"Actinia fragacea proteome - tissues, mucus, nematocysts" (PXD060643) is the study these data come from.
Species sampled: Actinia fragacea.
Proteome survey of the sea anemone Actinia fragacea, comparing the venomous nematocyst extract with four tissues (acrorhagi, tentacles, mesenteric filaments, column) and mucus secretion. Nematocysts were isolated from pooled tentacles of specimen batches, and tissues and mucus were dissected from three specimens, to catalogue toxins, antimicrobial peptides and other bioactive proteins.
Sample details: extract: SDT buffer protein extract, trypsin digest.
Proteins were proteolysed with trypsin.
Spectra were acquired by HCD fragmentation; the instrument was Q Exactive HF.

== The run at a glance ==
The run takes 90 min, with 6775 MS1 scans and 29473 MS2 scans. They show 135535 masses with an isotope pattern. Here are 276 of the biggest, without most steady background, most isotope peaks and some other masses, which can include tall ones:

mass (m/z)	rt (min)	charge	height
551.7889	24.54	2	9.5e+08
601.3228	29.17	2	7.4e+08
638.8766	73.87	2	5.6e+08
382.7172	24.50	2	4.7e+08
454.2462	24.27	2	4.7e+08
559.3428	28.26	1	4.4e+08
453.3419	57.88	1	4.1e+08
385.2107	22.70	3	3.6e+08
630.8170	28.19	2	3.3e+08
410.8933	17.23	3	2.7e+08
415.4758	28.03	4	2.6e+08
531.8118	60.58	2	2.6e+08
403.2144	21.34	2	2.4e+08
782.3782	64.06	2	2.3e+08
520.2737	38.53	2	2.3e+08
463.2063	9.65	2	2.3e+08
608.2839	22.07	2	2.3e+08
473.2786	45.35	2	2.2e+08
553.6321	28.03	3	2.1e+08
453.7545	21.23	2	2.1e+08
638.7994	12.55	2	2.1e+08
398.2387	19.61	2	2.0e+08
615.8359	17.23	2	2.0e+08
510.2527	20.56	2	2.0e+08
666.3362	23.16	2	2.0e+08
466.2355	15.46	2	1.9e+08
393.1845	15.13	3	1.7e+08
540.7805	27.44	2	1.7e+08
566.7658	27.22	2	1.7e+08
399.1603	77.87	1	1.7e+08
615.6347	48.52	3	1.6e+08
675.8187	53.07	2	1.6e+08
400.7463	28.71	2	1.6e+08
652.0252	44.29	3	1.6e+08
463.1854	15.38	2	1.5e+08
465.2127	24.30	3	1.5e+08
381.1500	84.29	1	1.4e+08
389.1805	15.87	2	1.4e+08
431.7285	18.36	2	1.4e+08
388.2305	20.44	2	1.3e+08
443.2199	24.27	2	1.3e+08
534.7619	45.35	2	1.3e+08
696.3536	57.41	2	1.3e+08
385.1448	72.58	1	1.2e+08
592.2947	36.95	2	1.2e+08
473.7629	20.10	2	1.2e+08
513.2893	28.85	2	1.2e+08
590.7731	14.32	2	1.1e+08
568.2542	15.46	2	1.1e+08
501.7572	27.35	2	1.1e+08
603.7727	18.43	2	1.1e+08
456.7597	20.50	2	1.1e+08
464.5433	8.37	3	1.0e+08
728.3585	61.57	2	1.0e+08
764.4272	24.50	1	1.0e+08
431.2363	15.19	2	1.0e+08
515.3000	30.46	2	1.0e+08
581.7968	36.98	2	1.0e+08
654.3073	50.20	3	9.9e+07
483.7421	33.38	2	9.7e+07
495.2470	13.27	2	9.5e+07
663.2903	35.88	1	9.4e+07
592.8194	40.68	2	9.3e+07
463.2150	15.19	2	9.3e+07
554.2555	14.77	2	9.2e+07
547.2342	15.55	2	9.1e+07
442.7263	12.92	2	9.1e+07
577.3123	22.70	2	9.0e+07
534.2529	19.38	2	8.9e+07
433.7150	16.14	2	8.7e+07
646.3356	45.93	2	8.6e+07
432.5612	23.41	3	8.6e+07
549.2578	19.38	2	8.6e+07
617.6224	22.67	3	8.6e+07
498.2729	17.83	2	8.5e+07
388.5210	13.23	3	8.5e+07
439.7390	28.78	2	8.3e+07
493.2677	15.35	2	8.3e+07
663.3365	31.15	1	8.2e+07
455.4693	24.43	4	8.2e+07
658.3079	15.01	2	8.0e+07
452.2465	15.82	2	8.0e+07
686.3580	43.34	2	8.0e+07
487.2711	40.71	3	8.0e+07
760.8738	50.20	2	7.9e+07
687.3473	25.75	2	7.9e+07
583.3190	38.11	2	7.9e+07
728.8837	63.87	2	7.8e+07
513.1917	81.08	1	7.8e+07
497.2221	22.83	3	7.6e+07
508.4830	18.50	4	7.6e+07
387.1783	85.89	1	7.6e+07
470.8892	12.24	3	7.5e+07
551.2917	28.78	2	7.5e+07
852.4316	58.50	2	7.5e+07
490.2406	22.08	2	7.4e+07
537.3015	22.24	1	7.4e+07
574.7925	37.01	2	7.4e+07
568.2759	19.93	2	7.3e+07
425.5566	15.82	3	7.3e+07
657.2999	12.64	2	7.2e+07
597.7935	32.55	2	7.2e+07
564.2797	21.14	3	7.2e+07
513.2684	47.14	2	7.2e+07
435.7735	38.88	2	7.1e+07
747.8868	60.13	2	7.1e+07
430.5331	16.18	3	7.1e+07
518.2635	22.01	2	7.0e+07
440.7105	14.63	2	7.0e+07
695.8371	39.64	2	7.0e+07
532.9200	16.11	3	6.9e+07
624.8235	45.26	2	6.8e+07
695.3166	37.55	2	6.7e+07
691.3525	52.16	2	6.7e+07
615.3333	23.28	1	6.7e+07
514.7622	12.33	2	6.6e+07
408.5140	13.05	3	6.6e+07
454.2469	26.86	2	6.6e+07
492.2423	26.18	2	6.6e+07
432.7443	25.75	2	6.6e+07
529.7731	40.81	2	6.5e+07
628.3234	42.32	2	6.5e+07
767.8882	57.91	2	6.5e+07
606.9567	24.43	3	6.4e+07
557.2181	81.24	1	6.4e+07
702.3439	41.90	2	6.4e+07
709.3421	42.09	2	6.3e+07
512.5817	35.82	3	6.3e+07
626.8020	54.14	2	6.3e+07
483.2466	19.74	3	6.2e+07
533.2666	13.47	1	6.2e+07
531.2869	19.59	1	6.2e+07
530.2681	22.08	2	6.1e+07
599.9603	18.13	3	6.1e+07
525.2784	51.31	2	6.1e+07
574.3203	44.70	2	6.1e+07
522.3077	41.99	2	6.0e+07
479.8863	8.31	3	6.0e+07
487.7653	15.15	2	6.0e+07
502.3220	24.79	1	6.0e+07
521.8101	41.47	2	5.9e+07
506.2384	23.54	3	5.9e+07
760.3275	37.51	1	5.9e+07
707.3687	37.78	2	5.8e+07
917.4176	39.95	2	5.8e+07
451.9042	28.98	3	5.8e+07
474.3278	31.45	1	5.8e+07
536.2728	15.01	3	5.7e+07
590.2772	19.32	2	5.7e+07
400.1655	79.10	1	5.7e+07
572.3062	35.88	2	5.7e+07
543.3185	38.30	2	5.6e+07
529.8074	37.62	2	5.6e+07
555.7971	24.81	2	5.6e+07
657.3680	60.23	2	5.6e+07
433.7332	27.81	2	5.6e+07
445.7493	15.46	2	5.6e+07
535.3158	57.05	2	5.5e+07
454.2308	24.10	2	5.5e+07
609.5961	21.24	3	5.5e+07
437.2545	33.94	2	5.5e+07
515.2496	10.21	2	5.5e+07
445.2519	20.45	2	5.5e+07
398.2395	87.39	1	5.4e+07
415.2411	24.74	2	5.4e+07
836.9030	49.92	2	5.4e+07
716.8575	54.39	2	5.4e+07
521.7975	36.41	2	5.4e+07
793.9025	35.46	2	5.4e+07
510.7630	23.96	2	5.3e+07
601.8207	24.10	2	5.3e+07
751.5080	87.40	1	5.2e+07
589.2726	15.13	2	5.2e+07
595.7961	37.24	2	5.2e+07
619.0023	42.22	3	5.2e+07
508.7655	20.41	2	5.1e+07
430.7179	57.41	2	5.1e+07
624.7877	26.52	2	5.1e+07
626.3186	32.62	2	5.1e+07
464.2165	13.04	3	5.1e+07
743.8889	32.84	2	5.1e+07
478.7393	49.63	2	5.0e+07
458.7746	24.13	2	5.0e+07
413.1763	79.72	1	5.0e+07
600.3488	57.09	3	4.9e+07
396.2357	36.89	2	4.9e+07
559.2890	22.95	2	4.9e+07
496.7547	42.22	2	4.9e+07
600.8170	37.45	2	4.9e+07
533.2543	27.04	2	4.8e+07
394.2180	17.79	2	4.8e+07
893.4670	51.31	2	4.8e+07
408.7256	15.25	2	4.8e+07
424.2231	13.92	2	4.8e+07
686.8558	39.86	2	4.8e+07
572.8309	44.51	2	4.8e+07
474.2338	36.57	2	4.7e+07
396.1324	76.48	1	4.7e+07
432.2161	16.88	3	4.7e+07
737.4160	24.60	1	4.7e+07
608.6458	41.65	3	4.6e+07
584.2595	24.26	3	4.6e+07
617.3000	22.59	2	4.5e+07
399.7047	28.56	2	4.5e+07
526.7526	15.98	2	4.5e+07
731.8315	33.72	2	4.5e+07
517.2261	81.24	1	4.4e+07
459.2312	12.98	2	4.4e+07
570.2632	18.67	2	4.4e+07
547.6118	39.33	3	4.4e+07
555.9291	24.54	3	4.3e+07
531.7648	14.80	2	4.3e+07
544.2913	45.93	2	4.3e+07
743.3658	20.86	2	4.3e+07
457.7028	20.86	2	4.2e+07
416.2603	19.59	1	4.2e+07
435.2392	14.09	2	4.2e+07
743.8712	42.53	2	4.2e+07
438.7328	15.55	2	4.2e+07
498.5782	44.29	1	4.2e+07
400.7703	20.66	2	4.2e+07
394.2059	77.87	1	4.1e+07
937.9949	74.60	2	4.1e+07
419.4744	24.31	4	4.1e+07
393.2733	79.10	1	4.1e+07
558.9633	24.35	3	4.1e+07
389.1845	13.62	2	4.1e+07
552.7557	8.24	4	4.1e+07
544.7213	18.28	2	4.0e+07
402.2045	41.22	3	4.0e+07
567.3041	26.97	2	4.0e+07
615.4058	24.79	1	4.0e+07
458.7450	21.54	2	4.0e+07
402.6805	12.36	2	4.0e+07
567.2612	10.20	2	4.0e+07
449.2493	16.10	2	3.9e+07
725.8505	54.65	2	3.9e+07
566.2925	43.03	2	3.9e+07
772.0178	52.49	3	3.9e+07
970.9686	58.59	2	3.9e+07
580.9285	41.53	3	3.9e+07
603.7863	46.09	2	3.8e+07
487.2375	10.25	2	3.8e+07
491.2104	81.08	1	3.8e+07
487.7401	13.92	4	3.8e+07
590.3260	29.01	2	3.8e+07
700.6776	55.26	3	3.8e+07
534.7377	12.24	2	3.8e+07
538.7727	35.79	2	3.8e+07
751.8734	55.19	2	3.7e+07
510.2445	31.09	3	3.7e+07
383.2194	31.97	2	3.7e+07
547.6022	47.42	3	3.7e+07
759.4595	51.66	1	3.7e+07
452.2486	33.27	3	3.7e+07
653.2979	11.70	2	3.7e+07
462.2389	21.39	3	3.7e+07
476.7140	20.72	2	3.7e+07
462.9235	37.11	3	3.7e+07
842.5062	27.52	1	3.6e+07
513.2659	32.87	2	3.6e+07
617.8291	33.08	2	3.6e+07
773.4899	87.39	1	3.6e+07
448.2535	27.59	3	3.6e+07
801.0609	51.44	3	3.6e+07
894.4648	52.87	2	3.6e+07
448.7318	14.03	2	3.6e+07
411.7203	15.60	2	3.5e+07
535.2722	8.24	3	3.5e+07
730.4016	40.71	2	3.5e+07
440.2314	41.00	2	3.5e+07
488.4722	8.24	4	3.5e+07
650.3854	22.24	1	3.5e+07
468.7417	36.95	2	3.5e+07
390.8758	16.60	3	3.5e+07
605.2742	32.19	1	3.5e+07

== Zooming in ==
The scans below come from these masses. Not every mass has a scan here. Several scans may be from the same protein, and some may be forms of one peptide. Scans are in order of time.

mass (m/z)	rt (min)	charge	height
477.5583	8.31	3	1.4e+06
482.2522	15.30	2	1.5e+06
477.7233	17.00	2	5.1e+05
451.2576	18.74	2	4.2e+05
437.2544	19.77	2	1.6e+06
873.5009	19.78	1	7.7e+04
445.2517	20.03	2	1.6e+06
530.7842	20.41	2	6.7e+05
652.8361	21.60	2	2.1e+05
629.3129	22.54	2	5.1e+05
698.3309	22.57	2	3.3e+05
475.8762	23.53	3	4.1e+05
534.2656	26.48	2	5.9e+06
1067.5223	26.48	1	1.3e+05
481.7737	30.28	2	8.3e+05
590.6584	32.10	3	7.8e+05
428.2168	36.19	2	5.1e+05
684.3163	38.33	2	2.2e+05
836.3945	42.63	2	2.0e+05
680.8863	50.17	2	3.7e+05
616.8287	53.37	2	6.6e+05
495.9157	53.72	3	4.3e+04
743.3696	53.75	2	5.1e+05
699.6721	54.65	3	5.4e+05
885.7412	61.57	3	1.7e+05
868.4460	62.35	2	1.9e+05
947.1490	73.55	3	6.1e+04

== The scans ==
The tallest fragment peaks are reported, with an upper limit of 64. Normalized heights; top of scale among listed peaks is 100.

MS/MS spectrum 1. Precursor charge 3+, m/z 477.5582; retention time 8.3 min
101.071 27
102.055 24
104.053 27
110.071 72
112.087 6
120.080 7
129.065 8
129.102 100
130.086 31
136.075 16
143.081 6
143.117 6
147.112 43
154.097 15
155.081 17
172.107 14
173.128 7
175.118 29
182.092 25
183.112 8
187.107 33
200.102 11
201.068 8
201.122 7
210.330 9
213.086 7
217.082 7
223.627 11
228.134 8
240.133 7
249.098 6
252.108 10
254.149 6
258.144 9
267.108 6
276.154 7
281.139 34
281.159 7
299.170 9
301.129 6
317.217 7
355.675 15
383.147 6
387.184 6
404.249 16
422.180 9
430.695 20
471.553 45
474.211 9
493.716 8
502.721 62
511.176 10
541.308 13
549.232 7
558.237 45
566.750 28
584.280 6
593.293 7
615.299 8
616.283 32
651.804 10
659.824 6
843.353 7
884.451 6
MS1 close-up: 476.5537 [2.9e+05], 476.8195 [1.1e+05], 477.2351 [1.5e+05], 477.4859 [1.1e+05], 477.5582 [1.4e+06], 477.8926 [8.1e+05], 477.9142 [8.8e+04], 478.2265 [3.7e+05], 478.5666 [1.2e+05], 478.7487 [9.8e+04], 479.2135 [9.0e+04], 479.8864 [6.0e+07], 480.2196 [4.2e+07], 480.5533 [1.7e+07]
Explained peaks:
175.118: y1
223.627: y3++
281.139: y4++
430.695: y7++
474.211: y8++
502.721: y9++
566.750: y10++
616.283: y11++
651.804: y12++
200.102: b2
299.170: b3
843.353: y7-NH3
422.180: y7-NH3++
493.716: y9-H2O++
558.237: y10-NH3++
182.092: b2-H2O
281.159: b3-H2O
101.071: a1
172.107: a2
471.553: prec-H2O+++
228.134: int VQ
112.087: Imm-R-NH3
Proposed peptide: QAVQGSPSDDRDR
Reliability: 0.99
Source protein: Protocadherin-like protein (LOC116305706, A0A6P8J133, Actinia tenebrosa)

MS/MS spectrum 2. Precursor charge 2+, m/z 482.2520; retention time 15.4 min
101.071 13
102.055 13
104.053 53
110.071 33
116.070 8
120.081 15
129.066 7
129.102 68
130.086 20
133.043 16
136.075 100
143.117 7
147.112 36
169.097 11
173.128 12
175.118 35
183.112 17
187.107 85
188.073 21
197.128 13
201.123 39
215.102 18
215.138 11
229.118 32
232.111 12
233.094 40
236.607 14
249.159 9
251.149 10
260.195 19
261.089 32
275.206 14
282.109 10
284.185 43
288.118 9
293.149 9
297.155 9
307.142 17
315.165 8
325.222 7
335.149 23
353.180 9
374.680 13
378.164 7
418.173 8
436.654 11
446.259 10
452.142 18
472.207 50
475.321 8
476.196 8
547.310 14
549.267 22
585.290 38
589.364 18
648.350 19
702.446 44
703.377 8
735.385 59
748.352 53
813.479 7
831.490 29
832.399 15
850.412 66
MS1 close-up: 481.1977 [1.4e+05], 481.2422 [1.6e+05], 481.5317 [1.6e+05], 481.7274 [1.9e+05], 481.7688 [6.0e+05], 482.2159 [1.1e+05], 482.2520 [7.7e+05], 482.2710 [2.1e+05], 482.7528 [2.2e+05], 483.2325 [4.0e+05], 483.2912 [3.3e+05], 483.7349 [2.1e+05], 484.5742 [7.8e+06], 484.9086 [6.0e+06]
Explained peaks:
147.112: y1
260.195: y2
446.259: y4
547.310: y5
648.350: y6
735.385: y7
850.412: y8
229.118: b2
129.102: y1-H2O
130.086: y1-NH3
832.399: y8-H2O
201.123: a2
288.118: int TGE
102.055: Imm-E
Proposed peptide: IDSTTGEIK
Reliability: 0.99
Source protein: Protocadherin-like protein (LOC116305706, A0A6P8J133, Actinia tenebrosa)

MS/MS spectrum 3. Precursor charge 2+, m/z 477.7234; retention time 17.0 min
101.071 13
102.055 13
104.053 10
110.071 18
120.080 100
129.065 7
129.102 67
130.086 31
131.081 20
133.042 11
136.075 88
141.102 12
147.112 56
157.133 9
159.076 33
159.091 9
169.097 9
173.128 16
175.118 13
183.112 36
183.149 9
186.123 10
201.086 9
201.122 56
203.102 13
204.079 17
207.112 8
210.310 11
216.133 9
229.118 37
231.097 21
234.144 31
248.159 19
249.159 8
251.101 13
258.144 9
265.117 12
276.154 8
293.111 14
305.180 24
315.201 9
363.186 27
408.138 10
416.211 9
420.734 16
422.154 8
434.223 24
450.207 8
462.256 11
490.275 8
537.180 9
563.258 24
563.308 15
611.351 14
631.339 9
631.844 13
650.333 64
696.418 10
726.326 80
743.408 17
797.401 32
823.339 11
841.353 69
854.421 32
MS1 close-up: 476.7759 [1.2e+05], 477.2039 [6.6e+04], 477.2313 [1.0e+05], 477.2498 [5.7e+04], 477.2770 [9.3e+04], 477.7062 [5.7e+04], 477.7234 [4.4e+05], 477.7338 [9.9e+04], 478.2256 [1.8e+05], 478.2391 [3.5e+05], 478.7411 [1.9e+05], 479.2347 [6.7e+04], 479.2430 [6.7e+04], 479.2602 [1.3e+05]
Explained peaks:
147.112: y1
234.144: y2
305.180: y3
434.223: y4
726.326: y6
841.353: y7
229.118: b2
129.102: y1-H2O
130.086: y1-NH3
216.133: y2-H2O
416.211: y4-H2O
823.339: y7-H2O
201.122: a2
408.138: int DYE
422.154: int YEE
537.180: int DYEE
102.055: Imm-E
136.075: Imm-Y
Proposed peptide: LDYEEASK
Reliability: 0.99
Source protein: Protocadherin-like protein (LOC116305706, A0A6P8J133, Actinia tenebrosa)

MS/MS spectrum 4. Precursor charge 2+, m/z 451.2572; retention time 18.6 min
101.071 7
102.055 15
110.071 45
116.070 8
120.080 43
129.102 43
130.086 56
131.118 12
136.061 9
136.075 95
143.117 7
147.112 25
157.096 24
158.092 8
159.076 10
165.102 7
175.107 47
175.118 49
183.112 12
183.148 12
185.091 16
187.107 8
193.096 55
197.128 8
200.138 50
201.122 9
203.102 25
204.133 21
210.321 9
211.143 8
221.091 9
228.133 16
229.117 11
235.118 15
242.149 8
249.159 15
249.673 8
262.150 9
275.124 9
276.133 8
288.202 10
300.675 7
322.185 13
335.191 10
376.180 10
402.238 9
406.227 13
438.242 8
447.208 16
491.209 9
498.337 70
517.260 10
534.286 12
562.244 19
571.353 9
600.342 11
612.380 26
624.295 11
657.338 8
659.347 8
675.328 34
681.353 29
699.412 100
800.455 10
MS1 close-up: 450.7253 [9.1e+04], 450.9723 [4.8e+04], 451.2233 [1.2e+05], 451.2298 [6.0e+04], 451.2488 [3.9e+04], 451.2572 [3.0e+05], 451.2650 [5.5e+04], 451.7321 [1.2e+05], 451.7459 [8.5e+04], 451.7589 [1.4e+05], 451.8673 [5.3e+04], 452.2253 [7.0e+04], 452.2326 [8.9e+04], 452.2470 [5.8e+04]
Explained peaks:
175.118: y1
288.202: y2
498.337: y4
249.673: y4++
612.380: y5
699.412: y6
800.455: y7
203.102: b2
158.092: y1-NH3
185.091: b2-H2O
175.107: a2
Proposed peptide: TTSNPIIR
Reliability: 0.99
Source protein: Protocadherin-like protein (LOC116305706, A0A6P8J133, Actinia tenebrosa)

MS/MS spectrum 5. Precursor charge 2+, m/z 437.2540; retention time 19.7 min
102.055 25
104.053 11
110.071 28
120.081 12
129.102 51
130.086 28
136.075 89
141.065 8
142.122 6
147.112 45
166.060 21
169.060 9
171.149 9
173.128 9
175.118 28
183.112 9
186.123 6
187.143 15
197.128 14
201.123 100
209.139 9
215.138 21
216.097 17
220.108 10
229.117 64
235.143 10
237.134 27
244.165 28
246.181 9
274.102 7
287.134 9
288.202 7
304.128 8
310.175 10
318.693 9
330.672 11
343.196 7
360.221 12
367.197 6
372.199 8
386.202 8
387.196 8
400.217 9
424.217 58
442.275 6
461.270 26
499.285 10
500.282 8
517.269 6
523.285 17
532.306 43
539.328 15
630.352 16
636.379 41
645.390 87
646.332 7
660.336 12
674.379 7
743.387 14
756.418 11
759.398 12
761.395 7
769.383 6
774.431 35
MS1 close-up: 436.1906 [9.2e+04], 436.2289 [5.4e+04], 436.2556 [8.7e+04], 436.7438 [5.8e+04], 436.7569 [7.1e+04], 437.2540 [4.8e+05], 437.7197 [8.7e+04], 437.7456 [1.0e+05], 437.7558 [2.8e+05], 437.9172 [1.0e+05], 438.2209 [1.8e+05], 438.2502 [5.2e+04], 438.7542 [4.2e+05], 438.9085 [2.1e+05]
Explained peaks:
147.112: y1
246.181: y2
360.221: y3
461.270: y4
532.306: y5
645.390: y6
774.431: y7
229.117: b2
129.102: y1-H2O
130.086: y1-NH3
343.196: y3-NH3
756.418: y7-H2O
201.123: a2
287.134: int ATN
386.202: int ATNV
400.217: int LATN
102.055: Imm-E
Proposed peptide: VELATNVK
Reliability: 0.99
Source protein: Protocadherin-like protein (LOC116305706, A0A6P8J133, Actinia tenebrosa)

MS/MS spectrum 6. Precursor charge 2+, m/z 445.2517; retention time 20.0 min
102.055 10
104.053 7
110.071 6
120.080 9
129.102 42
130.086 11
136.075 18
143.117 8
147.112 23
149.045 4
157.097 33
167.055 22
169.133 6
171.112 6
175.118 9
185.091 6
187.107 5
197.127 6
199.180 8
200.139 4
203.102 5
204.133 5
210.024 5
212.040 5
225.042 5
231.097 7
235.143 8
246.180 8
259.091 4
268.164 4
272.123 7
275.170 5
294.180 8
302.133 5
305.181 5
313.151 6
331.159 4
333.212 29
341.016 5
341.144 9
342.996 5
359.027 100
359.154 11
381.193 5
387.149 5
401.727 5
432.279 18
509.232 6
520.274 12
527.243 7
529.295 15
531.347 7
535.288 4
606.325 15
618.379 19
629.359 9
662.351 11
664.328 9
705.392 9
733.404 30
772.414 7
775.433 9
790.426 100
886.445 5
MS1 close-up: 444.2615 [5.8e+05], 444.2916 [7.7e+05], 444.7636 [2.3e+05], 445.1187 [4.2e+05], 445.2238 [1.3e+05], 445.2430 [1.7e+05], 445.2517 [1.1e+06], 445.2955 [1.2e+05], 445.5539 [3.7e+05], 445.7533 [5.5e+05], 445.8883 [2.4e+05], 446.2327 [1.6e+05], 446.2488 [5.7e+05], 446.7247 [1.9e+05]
Explained peaks:
147.112: y1
246.180: y2
333.212: y3
432.279: y4
531.347: y5
618.379: y6
733.404: y7
790.426: y8
157.097: b2
272.123: b3
359.154: b4
130.086: y1-NH3
772.414: y8-H2O
341.144: b4-H2O
129.102: a2
331.159: a4
187.107: int SV
302.133: int DSV
Proposed peptide: VGDSVVSVK
Reliability: 0.99
Source protein: Protocadherin-like protein (LOC116305706, A0A6P8J133, Actinia tenebrosa)

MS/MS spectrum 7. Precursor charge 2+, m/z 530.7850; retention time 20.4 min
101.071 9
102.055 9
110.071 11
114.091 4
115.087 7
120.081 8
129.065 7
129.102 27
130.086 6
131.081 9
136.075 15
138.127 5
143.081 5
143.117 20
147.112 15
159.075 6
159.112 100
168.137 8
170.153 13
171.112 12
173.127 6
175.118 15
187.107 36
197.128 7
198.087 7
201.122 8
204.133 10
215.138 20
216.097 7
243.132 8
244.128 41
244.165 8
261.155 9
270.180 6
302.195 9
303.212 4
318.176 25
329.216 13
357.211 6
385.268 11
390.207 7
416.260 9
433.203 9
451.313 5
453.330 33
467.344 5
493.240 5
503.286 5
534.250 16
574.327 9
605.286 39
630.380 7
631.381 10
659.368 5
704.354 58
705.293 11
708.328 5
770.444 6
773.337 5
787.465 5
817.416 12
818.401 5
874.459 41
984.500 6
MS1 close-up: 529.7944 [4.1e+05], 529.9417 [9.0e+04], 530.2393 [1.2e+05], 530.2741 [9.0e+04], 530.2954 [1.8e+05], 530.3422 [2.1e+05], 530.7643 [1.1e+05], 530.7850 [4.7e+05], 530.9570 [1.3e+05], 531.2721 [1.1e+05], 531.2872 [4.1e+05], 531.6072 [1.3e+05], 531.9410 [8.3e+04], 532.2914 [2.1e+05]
Explained peaks:
147.112: y1
204.133: y2
261.155: y3
318.176: y4
433.203: y5
534.250: y6
605.286: y7
704.354: y8
874.459: y10
187.107: b2
244.128: b3
357.211: b4
129.102: y1-H2O
130.086: y1-NH3
159.112: a2
329.216: a4
143.117: int GI-CO
171.112: int GI
270.180: int VGI
Proposed peptide: SVGIVATDGGGK
Reliability: 0.99
Source protein: Protocadherin-like protein (LOC116305706, A0A6P8J133, Actinia tenebrosa)

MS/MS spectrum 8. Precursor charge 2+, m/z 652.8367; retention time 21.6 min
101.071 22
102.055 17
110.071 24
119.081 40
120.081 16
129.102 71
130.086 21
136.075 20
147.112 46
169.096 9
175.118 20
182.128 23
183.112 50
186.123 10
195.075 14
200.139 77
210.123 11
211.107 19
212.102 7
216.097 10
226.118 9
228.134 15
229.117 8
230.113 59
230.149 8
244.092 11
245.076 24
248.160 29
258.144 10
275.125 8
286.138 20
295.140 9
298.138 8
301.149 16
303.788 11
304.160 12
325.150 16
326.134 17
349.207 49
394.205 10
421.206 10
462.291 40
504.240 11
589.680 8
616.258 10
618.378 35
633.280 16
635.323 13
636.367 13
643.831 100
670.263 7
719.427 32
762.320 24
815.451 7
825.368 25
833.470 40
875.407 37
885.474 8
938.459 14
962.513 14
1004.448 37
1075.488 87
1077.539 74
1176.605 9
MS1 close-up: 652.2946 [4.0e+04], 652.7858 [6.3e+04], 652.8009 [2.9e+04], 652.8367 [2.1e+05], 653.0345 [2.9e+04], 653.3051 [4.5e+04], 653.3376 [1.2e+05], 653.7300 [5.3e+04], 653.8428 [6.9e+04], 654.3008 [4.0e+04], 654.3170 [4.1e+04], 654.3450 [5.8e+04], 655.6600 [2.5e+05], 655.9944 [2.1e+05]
Explained peaks:
147.112: y1
248.160: y2
349.207: y3
462.291: y4
618.378: y6
719.427: y7
833.470: y8
962.513: y9
1077.539: y10
1176.605: y11
228.134: b2
129.102: y1-H2O
130.086: y1-NH3
230.149: y2-H2O
815.451: y8-H2O
210.123: b2-H2O
211.107: b2-NH3
325.150: b3-H2O
326.134: b3-NH3
670.263: b6-NH3
825.368: b8-H2O
938.459: b9-H2O
101.071: a1
200.139: a2
643.831: prec-H2O++
216.097: int NT
244.092: int EN
245.076: int DE
258.144: int TGV
102.055: Imm-E
Proposed peptide: QVDENTGVITTK
Reliability: 0.99
Source protein: Protocadherin-like protein (LOC116305706, A0A6P8J133, Actinia tenebrosa)

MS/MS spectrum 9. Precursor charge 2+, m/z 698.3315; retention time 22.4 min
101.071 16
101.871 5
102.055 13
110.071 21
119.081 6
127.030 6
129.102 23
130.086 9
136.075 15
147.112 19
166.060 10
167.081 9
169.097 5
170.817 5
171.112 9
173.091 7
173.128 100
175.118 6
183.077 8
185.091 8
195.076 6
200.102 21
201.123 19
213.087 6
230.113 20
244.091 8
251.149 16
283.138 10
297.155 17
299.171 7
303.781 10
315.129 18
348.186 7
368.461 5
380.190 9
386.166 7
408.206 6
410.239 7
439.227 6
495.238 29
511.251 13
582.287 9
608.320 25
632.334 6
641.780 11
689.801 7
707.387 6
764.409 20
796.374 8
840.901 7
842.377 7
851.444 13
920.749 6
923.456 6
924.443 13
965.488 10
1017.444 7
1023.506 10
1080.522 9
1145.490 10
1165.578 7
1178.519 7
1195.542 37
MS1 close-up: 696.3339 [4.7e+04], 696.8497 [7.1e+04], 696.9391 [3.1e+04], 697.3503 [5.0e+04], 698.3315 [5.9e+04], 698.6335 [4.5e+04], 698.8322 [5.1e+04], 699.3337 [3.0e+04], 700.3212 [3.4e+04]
Explained peaks:
147.112: y1
408.206: y4
495.238: y5
608.320: y6
707.387: y7
764.409: y8
851.444: y9
965.488: y10
1080.522: y11
1195.542: y12
201.123: b2
129.102: y1-H2O
130.086: y1-NH3
1178.519: y12-NH3
1145.490: b12-NH3
173.128: a2
Proposed peptide: SIDDNSGVISSSSK
Reliability: 0.99
Source protein: Protocadherin-like protein (LOC116305706, A0A6P8J133, Actinia tenebrosa)

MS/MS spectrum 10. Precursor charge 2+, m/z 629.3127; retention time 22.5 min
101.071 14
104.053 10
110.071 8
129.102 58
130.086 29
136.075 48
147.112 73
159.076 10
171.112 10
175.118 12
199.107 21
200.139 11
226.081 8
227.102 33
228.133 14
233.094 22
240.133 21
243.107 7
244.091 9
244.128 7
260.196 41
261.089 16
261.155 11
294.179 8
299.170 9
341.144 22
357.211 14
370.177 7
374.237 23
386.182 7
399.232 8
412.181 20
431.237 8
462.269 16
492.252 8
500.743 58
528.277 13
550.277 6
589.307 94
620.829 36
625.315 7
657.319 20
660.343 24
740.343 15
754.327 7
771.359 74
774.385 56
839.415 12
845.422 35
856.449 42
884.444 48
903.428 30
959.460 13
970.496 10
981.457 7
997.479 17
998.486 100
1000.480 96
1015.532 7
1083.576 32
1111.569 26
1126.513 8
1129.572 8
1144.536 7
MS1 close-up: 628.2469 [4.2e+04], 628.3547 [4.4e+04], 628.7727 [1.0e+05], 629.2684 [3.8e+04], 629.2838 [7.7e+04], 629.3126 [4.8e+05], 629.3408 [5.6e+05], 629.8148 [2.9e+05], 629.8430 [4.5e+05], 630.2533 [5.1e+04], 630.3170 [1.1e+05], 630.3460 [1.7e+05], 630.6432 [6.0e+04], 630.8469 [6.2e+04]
Explained peaks:
175.118: y1
492.252: y4
589.307: y5
660.343: y6
774.385: y7
903.428: y8
1000.480: y9
500.743: y9++
550.277: y10++
159.076: b2
240.133: b3-H2O
341.144: int PEN
412.181: int PENA
136.075: Imm-Y
Proposed peptide: GTVPENAPPGYR
Reliability: 0.99
Source protein: Protocadherin-like protein (LOC116305706, A0A6P8J133, Actinia tenebrosa)
Looks chimeric with: RLEEENINLK/2 at m/z 629.34, with y1 147.112, y2 260.196, y3 374.237, b3 399.232, b4 528.277, b5 657.319, b6 771.359, b7 884.444, b8 998.486, b9 1111.569

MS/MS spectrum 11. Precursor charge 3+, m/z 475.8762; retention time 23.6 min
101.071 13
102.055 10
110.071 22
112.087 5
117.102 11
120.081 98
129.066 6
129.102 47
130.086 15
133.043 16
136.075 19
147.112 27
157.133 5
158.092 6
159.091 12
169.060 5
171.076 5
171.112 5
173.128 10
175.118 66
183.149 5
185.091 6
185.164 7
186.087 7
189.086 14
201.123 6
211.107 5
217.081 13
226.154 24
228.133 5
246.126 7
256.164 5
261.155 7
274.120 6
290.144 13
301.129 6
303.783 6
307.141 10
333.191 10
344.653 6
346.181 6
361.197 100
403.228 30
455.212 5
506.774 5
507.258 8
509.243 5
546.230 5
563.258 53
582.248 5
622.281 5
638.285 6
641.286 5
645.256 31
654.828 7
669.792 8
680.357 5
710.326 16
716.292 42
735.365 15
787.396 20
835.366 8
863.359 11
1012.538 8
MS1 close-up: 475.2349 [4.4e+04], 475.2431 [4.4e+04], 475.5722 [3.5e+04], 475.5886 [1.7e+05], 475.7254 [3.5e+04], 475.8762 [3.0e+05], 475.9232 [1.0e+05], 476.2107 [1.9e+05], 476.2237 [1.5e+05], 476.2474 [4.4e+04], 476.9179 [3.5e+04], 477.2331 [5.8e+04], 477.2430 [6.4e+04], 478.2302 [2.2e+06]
Explained peaks:
175.118: y1
290.144: y2
403.228: y3
563.258: y4
710.326: y5
641.286: y10++
669.792: y11++
645.256: b6
716.292: b7
863.359: b8
158.092: y1-NH3
546.230: y4-NH3
835.366: a8
112.087: Imm-R-NH3
120.081: Imm-F
133.043: Imm-C(cam)
Proposed peptide: SGNRDDAFC[+57.0215]IDR
Reliability: 0.99
Source protein: Protocadherin-like protein (LOC116305706, A0A6P8J133, Actinia tenebrosa)

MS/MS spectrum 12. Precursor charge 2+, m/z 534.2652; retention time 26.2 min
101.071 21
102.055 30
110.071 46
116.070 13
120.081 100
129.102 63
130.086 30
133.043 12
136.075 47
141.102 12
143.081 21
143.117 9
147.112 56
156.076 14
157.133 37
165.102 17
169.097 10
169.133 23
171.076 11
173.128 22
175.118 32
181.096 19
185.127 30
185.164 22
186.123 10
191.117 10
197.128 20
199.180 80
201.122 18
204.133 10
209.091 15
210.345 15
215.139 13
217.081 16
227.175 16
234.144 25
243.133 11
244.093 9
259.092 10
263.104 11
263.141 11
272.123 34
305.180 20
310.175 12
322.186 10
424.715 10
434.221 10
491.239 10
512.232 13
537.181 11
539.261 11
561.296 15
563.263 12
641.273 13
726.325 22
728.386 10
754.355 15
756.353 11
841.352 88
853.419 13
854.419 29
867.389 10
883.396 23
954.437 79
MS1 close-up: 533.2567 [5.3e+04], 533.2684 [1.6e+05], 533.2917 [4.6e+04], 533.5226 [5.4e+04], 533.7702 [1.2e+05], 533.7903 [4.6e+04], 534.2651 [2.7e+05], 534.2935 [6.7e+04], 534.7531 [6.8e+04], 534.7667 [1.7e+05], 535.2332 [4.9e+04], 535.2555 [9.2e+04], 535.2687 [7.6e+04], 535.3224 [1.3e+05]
Relative to scan 3, this peptide measures about 113.08 Da heavier. Recurring here: scan 3's y1, y2, y3, y4, y6 and y7.
Explained peaks:
147.112: y1
234.144: y2
305.180: y3
434.221: y4
563.263: y5
726.325: y6
841.352: y7
954.437: y8
227.175: b2
129.102: y1-H2O
130.086: y1-NH3
199.180: a2
537.181: int DYEE
102.055: Imm-E
136.075: Imm-Y
Proposed peptide: ILDYEEASK
Reliability: 0.99
Source protein: Protocadherin-like protein (LOC116305706, A0A6P8J133, Actinia tenebrosa)

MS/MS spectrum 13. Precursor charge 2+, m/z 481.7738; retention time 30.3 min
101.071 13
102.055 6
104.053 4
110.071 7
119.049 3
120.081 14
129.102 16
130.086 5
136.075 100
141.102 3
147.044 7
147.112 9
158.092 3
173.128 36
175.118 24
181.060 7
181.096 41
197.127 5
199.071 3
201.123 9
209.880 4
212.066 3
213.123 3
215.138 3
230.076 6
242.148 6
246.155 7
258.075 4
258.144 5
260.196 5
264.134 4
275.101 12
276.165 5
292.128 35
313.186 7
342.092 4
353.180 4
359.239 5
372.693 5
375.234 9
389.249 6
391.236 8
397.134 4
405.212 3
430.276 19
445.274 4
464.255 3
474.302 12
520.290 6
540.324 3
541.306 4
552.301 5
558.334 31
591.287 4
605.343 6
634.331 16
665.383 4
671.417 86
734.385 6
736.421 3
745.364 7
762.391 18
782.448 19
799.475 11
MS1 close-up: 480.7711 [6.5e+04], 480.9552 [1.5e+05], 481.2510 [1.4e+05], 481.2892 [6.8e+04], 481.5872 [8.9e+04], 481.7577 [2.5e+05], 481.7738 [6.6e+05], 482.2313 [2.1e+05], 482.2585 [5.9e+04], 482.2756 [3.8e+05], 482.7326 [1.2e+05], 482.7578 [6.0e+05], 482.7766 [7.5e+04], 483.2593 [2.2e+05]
Explained peaks:
175.118: y1
246.155: y2
359.239: y3
430.276: y4
558.334: y5
671.417: y6
799.475: y7
292.128: b2
405.212: b3
158.092: y1-NH3
541.306: y5-NH3
782.448: y7-NH3
275.101: b2-NH3
264.134: a2
242.148: int QL
313.186: int LQA
101.071: Imm-Q
136.075: Imm-Y
Proposed peptide: YQLQAIAR
Reliability: 0.99
Source protein: Protocadherin-like protein (LOC116305706, A0A6P8J133, Actinia tenebrosa)

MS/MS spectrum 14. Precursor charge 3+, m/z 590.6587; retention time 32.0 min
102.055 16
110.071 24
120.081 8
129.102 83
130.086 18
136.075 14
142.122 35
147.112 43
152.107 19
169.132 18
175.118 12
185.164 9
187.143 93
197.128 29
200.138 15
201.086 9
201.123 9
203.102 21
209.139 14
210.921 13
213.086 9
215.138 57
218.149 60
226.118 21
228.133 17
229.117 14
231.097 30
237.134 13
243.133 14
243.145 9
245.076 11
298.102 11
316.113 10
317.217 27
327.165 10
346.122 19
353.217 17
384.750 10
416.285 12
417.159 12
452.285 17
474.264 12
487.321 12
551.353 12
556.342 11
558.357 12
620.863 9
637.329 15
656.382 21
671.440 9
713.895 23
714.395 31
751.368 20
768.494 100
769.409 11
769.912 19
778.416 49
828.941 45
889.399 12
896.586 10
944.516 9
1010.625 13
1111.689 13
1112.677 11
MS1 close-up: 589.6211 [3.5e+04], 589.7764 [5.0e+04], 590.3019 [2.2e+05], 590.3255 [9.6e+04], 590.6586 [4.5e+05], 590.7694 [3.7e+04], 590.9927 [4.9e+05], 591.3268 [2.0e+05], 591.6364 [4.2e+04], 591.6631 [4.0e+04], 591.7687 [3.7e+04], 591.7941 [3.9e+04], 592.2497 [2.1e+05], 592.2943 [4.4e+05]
Explained peaks:
147.112: y1
218.149: y2
317.217: y3
416.285: y4
487.321: y5
558.357: y6
671.440: y7
768.494: y8
384.750: y8++
896.586: y9
1010.625: y10
556.342: y11++
620.863: y12++
656.382: y13++
713.895: y14++
778.416: y15++
828.941: y16++
215.138: b2
129.102: y1-H2O
130.086: y1-NH3
200.138: y2-H2O
201.123: y2-NH3
769.409: y15-H2O++
197.128: b2-H2O
187.143: a2
201.086: int AE
203.102: int TE-CO
213.086: int TE-H2O
231.097: int TE
243.145: int NK
245.076: int ED
298.102: int EDA-H2O
316.113: int EDA
346.122: int TED
353.217: int PLAA
417.159: int TEDA
452.285: int PLAAV
551.353: int PLAAVV
102.055: Imm-E
714.395: y14++ isotope
769.912: y15-H2O++ isotope
Proposed peptide: ITEDAETNKPLAAVVAK
Reliability: 0.99
Source protein: Protocadherin-like protein (LOC116305706, A0A6P8J133, Actinia tenebrosa)

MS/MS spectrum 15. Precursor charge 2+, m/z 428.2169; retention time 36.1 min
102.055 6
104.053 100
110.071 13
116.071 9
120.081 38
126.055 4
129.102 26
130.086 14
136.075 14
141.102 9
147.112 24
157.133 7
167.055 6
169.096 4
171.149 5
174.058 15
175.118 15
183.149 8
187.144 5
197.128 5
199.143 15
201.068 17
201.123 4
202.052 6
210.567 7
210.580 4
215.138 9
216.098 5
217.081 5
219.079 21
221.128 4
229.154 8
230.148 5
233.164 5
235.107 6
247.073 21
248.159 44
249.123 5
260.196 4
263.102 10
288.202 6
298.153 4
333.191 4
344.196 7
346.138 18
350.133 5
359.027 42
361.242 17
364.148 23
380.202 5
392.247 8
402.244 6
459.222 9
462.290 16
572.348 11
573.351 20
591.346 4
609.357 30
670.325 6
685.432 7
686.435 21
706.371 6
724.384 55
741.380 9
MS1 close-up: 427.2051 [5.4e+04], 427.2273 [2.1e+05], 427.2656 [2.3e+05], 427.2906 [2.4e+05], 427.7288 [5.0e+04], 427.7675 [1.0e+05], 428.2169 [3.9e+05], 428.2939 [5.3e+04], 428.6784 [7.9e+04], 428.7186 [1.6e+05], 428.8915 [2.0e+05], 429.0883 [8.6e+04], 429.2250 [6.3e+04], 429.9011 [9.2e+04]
Explained peaks:
147.112: y1
248.159: y2
361.242: y3
462.290: y4
609.357: y5
724.384: y6
247.073: b2
129.102: y1-H2O
130.086: y1-NH3
230.148: y2-H2O
591.346: y5-H2O
706.371: y6-H2O
219.079: a2
187.144: int TI-CO
197.128: int TI-H2O
215.138: int TI
221.128: int FT-CO
235.107: int DF-CO
249.123: int FT
263.102: int DF
346.138: int DFT-H2O
364.148: int DFT
104.053: Imm-M
120.081: Imm-F
Proposed peptide: MDFTITK
Reliability: 0.99
Source protein: Protocadherin-like protein (LOC116305706, A0A6P8J133, Actinia tenebrosa)

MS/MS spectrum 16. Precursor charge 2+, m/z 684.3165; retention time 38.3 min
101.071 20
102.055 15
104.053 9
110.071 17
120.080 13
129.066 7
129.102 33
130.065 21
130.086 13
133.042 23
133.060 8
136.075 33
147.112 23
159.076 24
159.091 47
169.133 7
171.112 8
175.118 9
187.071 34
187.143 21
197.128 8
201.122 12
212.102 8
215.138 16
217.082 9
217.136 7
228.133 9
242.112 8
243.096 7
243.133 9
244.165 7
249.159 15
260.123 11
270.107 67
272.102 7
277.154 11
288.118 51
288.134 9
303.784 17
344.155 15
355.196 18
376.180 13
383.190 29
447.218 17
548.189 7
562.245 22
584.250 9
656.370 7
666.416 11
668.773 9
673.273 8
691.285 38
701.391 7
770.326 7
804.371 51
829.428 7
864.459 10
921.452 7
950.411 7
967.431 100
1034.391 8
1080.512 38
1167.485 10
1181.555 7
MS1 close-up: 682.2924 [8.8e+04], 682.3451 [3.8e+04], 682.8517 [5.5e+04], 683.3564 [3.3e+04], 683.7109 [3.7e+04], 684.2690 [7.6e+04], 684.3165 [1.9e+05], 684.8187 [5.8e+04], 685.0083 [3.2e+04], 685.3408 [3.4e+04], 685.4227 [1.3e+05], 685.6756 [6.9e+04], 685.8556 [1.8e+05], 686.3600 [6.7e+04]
Explained peaks:
147.112: y1
376.180: y3
447.218: y4
562.245: y5
691.285: y6
804.371: y7
967.431: y8
1080.512: y9
1181.555: y10
187.071: b2
288.118: b3
129.102: y1-H2O
130.086: y1-NH3
673.273: y6-H2O
950.411: y8-NH3
270.107: b3-H2O
383.190: b4-H2O
159.076: a2
260.123: a3
187.143: int TI-CO
197.128: int TI-H2O
215.138: int TI
243.133: int IE
249.159: int IY-CO
277.154: int IY
102.055: Imm-E
136.075: Imm-Y
Proposed peptide: DATIYIEDANDK
Reliability: 0.99
Source protein: Protocadherin-like protein (LOC116305706, A0A6P8J133, Actinia tenebrosa)

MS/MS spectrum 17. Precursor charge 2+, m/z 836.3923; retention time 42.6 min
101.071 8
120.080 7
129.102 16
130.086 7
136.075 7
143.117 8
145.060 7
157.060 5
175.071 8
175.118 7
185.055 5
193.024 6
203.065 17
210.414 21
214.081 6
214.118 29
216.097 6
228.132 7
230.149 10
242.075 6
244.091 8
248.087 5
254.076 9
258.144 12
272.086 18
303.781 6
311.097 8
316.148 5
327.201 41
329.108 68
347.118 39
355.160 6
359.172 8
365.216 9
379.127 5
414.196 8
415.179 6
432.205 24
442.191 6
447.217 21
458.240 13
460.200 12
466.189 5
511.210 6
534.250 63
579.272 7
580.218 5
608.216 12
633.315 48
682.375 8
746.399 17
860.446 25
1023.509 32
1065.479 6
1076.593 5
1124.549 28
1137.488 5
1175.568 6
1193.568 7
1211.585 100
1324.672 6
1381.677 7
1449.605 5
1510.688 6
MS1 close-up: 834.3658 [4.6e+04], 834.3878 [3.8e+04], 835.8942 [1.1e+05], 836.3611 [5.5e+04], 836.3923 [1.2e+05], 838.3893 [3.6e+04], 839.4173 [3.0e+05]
Explained peaks:
447.217: y4
534.250: y5
633.315: y6
746.399: y7
860.446: y8
1023.509: y9
1124.549: y10
1211.585: y11
1324.672: y12
1381.677: y13
203.065: b2
347.118: b4
460.200: b5
129.102: y1-H2O
130.086: y1-NH3
258.144: y2-H2O
1193.568: y11-H2O
185.055: b2-H2O
272.086: b3-H2O
329.108: b4-H2O
442.191: b5-H2O
175.071: a2
432.205: a5
145.060: int SG
216.097: int NE-CO
228.132: int NI
244.091: int NE
327.201: int NIV
466.189: int STYN
136.075: Imm-Y
Proposed peptide: DSSGISTYNIVSGNEK at M+1
Reliability: 0.99
Source protein: Protocadherin-like protein (LOC116305706, A0A6P8J133, Actinia tenebrosa)

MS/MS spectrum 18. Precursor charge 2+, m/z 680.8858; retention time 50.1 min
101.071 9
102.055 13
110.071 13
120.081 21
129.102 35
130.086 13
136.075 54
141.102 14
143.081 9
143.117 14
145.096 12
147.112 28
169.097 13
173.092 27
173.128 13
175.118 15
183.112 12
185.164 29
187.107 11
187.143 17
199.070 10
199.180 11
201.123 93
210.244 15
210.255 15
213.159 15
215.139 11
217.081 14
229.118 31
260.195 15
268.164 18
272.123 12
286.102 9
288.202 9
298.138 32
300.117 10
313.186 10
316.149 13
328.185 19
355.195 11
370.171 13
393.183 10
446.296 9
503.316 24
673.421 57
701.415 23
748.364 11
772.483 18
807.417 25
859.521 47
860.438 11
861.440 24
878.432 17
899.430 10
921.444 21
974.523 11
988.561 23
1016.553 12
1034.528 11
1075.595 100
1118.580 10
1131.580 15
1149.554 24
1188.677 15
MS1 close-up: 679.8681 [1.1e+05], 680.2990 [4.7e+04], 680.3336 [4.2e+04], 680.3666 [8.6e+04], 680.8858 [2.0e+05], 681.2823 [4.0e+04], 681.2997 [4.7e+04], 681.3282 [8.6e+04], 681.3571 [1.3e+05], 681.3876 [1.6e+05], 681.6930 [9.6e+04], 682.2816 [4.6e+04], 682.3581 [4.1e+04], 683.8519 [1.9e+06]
Explained peaks:
147.112: y1
260.195: y2
446.296: y4
503.316: y5
673.421: y7
772.483: y8
859.521: y9
988.561: y10
1075.595: y11
1188.677: y12
173.092: b2
129.102: y1-H2O
130.086: y1-NH3
268.164: b3-H2O
355.195: b4-H2O
145.096: a2
298.138: int ESV-H2O
316.149: int ESV
102.055: Imm-E
Proposed peptide: ATISESVGLGSVIK
Reliability: 0.99
Source protein: Protocadherin-like protein (LOC116305706, A0A6P8J133, Actinia tenebrosa)

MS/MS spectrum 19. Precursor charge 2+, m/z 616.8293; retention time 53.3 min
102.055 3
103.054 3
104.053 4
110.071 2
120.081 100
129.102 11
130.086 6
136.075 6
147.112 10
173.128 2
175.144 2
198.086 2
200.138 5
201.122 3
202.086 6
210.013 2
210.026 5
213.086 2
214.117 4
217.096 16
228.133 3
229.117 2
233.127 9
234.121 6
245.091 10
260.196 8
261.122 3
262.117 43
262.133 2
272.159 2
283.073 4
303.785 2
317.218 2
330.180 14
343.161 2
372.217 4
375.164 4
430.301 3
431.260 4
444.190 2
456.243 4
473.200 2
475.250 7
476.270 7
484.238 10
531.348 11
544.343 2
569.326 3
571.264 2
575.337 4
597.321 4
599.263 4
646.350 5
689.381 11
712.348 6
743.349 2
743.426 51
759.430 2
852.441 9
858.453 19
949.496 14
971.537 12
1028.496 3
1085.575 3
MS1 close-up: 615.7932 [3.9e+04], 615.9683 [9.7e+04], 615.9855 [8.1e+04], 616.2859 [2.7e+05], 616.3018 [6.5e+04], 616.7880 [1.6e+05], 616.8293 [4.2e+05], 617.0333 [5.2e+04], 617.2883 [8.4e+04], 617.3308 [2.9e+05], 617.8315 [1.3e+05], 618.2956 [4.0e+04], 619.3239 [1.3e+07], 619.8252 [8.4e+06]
Explained peaks:
147.112: y1
260.196: y2
430.301: y4
531.348: y5
743.426: y7
372.217: y7++
858.453: y8
971.537: y9
1085.575: y10
262.117: b2
129.102: y1-H2O
130.086: y1-NH3
245.091: b2-NH3
473.200: b4-NH3
234.121: a2
200.138: int NI-CO
201.122: int ID-CO
213.086: int DP
228.133: int NI
229.117: int ID
272.159: int TGL
343.161: int NID
484.238: int PDTGL
597.321: int PDTGLI
120.081: Imm-F
Proposed peptide: FNIDPDTGLIK
Reliability: 0.99
Source protein: Protocadherin-like protein (LOC116305706, A0A6P8J133, Actinia tenebrosa)

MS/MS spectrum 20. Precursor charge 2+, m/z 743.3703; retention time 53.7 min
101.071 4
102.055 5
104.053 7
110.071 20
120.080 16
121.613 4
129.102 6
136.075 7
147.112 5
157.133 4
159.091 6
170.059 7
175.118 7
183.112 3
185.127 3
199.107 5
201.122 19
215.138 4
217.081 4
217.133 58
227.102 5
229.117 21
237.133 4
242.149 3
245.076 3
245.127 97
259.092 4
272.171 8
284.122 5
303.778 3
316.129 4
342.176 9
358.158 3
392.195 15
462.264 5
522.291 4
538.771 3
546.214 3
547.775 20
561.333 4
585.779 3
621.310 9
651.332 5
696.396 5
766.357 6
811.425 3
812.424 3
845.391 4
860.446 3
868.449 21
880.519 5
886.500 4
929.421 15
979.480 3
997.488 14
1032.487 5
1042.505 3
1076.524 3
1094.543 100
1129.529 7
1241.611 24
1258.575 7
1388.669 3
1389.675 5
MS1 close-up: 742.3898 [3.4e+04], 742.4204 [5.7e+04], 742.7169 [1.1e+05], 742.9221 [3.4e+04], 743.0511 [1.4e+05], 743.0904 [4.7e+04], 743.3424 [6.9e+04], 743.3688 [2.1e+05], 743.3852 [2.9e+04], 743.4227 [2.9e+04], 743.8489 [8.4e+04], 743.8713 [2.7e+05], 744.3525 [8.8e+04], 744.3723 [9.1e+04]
Explained peaks:
175.118: y1
462.264: y4
561.333: y5
811.425: y7
868.449: y8
997.488: y9
1094.543: y10
547.775: y10++
1241.611: y11
621.310: y11++
1388.669: y12
245.127: b2
392.195: b3
979.480: y9-H2O
1076.524: y10-H2O
538.771: y10-H2O++
217.133: a2
183.112: int VT-H2O
199.107: int PE-CO
201.122: int VT
227.102: int PE
284.122: int PEG
102.055: Imm-E
120.080: Imm-F
136.075: Imm-Y
Proposed peptide: PFFPEGSYVTSVR
Reliability: 0.99
Source protein: Protocadherin-like protein (LOC116305706, A0A6P8J133, Actinia tenebrosa)

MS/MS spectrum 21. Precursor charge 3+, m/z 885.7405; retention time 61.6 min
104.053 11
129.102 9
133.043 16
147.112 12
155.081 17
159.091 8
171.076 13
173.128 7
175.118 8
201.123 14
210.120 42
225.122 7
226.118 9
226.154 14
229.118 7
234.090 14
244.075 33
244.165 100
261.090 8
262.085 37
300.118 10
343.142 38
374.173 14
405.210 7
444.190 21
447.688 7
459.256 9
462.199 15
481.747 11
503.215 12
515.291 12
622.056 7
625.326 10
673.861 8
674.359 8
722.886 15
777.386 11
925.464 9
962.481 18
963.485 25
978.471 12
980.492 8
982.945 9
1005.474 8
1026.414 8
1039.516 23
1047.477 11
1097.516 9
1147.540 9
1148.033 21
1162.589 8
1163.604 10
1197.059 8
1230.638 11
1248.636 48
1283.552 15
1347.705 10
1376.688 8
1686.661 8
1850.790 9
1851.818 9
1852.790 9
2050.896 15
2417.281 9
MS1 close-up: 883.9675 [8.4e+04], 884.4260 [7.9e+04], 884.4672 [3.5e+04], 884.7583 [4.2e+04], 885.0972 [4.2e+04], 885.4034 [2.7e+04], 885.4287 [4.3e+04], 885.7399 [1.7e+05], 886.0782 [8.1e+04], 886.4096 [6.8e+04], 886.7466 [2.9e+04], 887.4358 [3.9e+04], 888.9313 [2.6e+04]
Explained peaks:
147.112: y1
244.165: y2
515.291: y4
777.386: y6
1248.636: y10
1376.688: y11
982.945: y16++
1047.477: y17++
1147.540: y19++
1197.059: y20++
262.085: b2
462.199: b4
129.102: y1-H2O
226.154: y2-H2O
1230.638: y10-H2O
244.075: b2-H2O
343.142: b3-H2O
444.190: b4-H2O
133.043: a1
234.090: a2
173.128: int TV-CO
201.123: int TV
226.118: int QP
229.118: int VE
104.053: Imm-M
1148.033: y19++ isotope
Proposed peptide: C[+57.0215]TVTVEDINDMQPQFVFDRDPK at M+1
Reliability: 0.90
Close rivals: C[+57.0215]TVTVEDIN[+0.9840]DMQPQFVFDRDPK 0.05
Source protein: Protocadherin-like protein (LOC116305706, A0A6P8J133, Actinia tenebrosa)

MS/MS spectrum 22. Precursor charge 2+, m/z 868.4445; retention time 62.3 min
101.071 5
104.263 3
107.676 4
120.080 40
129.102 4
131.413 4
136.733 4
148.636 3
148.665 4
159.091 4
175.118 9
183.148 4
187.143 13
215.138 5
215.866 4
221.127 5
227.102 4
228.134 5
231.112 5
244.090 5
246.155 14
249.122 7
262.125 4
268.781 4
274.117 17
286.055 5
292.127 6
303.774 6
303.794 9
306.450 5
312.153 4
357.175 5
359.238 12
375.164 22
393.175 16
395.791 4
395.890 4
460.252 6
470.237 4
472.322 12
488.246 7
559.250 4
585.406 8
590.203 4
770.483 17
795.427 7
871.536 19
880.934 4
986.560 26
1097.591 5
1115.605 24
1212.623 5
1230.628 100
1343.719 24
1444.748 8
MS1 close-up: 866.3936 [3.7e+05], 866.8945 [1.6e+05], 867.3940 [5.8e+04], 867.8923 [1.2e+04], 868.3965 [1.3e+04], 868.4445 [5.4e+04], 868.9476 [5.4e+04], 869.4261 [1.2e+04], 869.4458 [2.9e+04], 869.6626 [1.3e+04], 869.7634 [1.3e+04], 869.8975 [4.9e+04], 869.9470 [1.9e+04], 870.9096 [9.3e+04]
Explained peaks:
175.118: y1
246.155: y2
359.238: y3
472.322: y4
585.406: y5
770.483: y7
871.536: y8
986.560: y9
1115.605: y10
1230.628: y11
1343.719: y12
1444.748: y13
292.127: b3
393.175: b4
1097.591: y10-H2O
1212.623: y11-H2O
274.117: b3-H2O
375.164: b4-H2O
488.246: b5-H2O
187.143: int TI-CO
215.138: int TI
221.127: int FT-CO
231.112: int FT-H2O
249.122: int FT
101.071: Imm-Q
120.080: Imm-F
Proposed peptide: GSFTIDEDTGQILLAR
Reliability: 0.99
Source protein: Protocadherin-like protein (LOC116305706, A0A6P8J133, Actinia tenebrosa)

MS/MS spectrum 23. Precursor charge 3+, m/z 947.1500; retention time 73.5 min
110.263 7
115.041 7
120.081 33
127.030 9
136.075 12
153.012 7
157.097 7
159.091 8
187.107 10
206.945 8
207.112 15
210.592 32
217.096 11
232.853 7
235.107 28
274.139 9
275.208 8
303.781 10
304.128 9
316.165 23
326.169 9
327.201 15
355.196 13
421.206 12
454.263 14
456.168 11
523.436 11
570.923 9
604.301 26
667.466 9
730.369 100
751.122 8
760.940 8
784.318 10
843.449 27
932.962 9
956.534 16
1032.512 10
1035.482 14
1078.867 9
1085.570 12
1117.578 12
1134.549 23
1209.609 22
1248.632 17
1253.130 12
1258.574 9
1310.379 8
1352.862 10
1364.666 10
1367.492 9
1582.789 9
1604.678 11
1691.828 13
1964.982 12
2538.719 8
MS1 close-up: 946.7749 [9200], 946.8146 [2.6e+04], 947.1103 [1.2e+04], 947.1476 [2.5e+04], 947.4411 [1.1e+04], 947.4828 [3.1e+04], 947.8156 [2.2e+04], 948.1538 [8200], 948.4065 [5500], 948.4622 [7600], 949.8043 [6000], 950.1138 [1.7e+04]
Explained peaks:
275.208: y2
730.369: y6
843.449: y7
956.534: y8
1085.570: y9
1248.632: y10
1691.828: y14
1964.982: y17
1032.512: y18++
1117.578: y20++
1209.609: y22++
1253.130: y23++
235.107: b2
421.206: b4
187.107: y3-NH3++
217.096: b2-H2O
316.165: b3-H2O
207.112: a2
274.139: int SVS
355.196: int PSGL
454.263: int PSGLV
456.168: int PEND
120.081: Imm-F
136.075: Imm-Y
Proposed peptide: FSVSPSGLVTTASQLDYEILPENDKK at M+1
Reliability: 0.99
Source protein: Protocadherin-like protein (LOC116305706, A0A6P8J133, Actinia tenebrosa)

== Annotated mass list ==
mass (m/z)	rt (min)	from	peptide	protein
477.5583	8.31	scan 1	QAVQGSPSDDRDR	Protocadherin-like protein (A0A6P8J133)
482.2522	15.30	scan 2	IDSTTGEIK	Protocadherin-like protein (A0A6P8J133)
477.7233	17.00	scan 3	LDYEEASK	Protocadherin-like protein (A0A6P8J133)
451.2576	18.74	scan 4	TTSNPIIR	Protocadherin-like protein (A0A6P8J133)
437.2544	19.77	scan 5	VELATNVK	Protocadherin-like protein (A0A6P8J133)
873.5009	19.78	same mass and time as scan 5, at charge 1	VELATNVK	Protocadherin-like protein (A0A6P8J133)
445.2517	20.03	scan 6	VGDSVVSVK	Protocadherin-like protein (A0A6P8J133)
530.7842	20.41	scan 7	SVGIVATDGGGK	Protocadherin-like protein (A0A6P8J133)
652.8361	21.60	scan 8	QVDENTGVITTK	Protocadherin-like protein (A0A6P8J133)
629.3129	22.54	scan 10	GTVPENAPPGYR	Protocadherin-like protein (A0A6P8J133)
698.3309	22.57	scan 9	SIDDNSGVISSSSK	Protocadherin-like protein (A0A6P8J133)
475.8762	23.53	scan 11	SGNRDDAFC[+57.0215]IDR	Protocadherin-like protein (A0A6P8J133)
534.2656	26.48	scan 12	ILDYEEASK	Protocadherin-like protein (A0A6P8J133)
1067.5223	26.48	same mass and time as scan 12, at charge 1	ILDYEEASK	Protocadherin-like protein (A0A6P8J133)
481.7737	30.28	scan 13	YQLQAIAR	Protocadherin-like protein (A0A6P8J133)
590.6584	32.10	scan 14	ITEDAETNKPLAAVVAK	Protocadherin-like protein (A0A6P8J133)
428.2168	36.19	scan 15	MDFTITK	Protocadherin-like protein (A0A6P8J133)
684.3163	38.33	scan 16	DATIYIEDANDK	Protocadherin-like protein (A0A6P8J133)
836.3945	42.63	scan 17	DSSGISTYNIVSGNEK at M+1	Protocadherin-like protein (A0A6P8J133)
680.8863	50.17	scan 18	ATISESVGLGSVIK	Protocadherin-like protein (A0A6P8J133)
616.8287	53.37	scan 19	FNIDPDTGLIK	Protocadherin-like protein (A0A6P8J133)
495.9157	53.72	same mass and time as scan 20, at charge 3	PFFPEGSYVTSVR	Protocadherin-like protein (A0A6P8J133)
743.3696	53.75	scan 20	PFFPEGSYVTSVR	Protocadherin-like protein (A0A6P8J133)
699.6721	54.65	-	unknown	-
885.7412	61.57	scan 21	C[+57.0215]TVTVEDINDMQPQFVFDRDPK at M+1	Protocadherin-like protein (A0A6P8J133)
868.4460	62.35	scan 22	GSFTIDEDTGQILLAR	Protocadherin-like protein (A0A6P8J133)
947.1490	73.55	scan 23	FSVSPSGLVTTASQLDYEILPENDKK at M+1	Protocadherin-like protein (A0A6P8J133)

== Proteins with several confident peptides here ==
- Scans 1, 2, 3, 4, 5, 6, 7, 8, 9, 10, 11, 12, 13, 14, 15, 16, 17, 18, 19, 20, 21, 22 and 23: 23 peptides of Protocadherin-like protein (LOC116305706, A0A6P8J133, Actinia tenebrosa). These scans cover residues 161-176, 196-203, 352-364, 928-941, 948-955, 1065-1094, 1166-1177, 1211-1219, 1235-1246, 1347-1358, 1573-1581, 2016-2029, 2057-2072, 2125-2141, 2376-2384, 2406-2418, 2481-2506, 2911-2921, 2955-2966, 2977-2988 and 3112-3118 of its 4473 residues.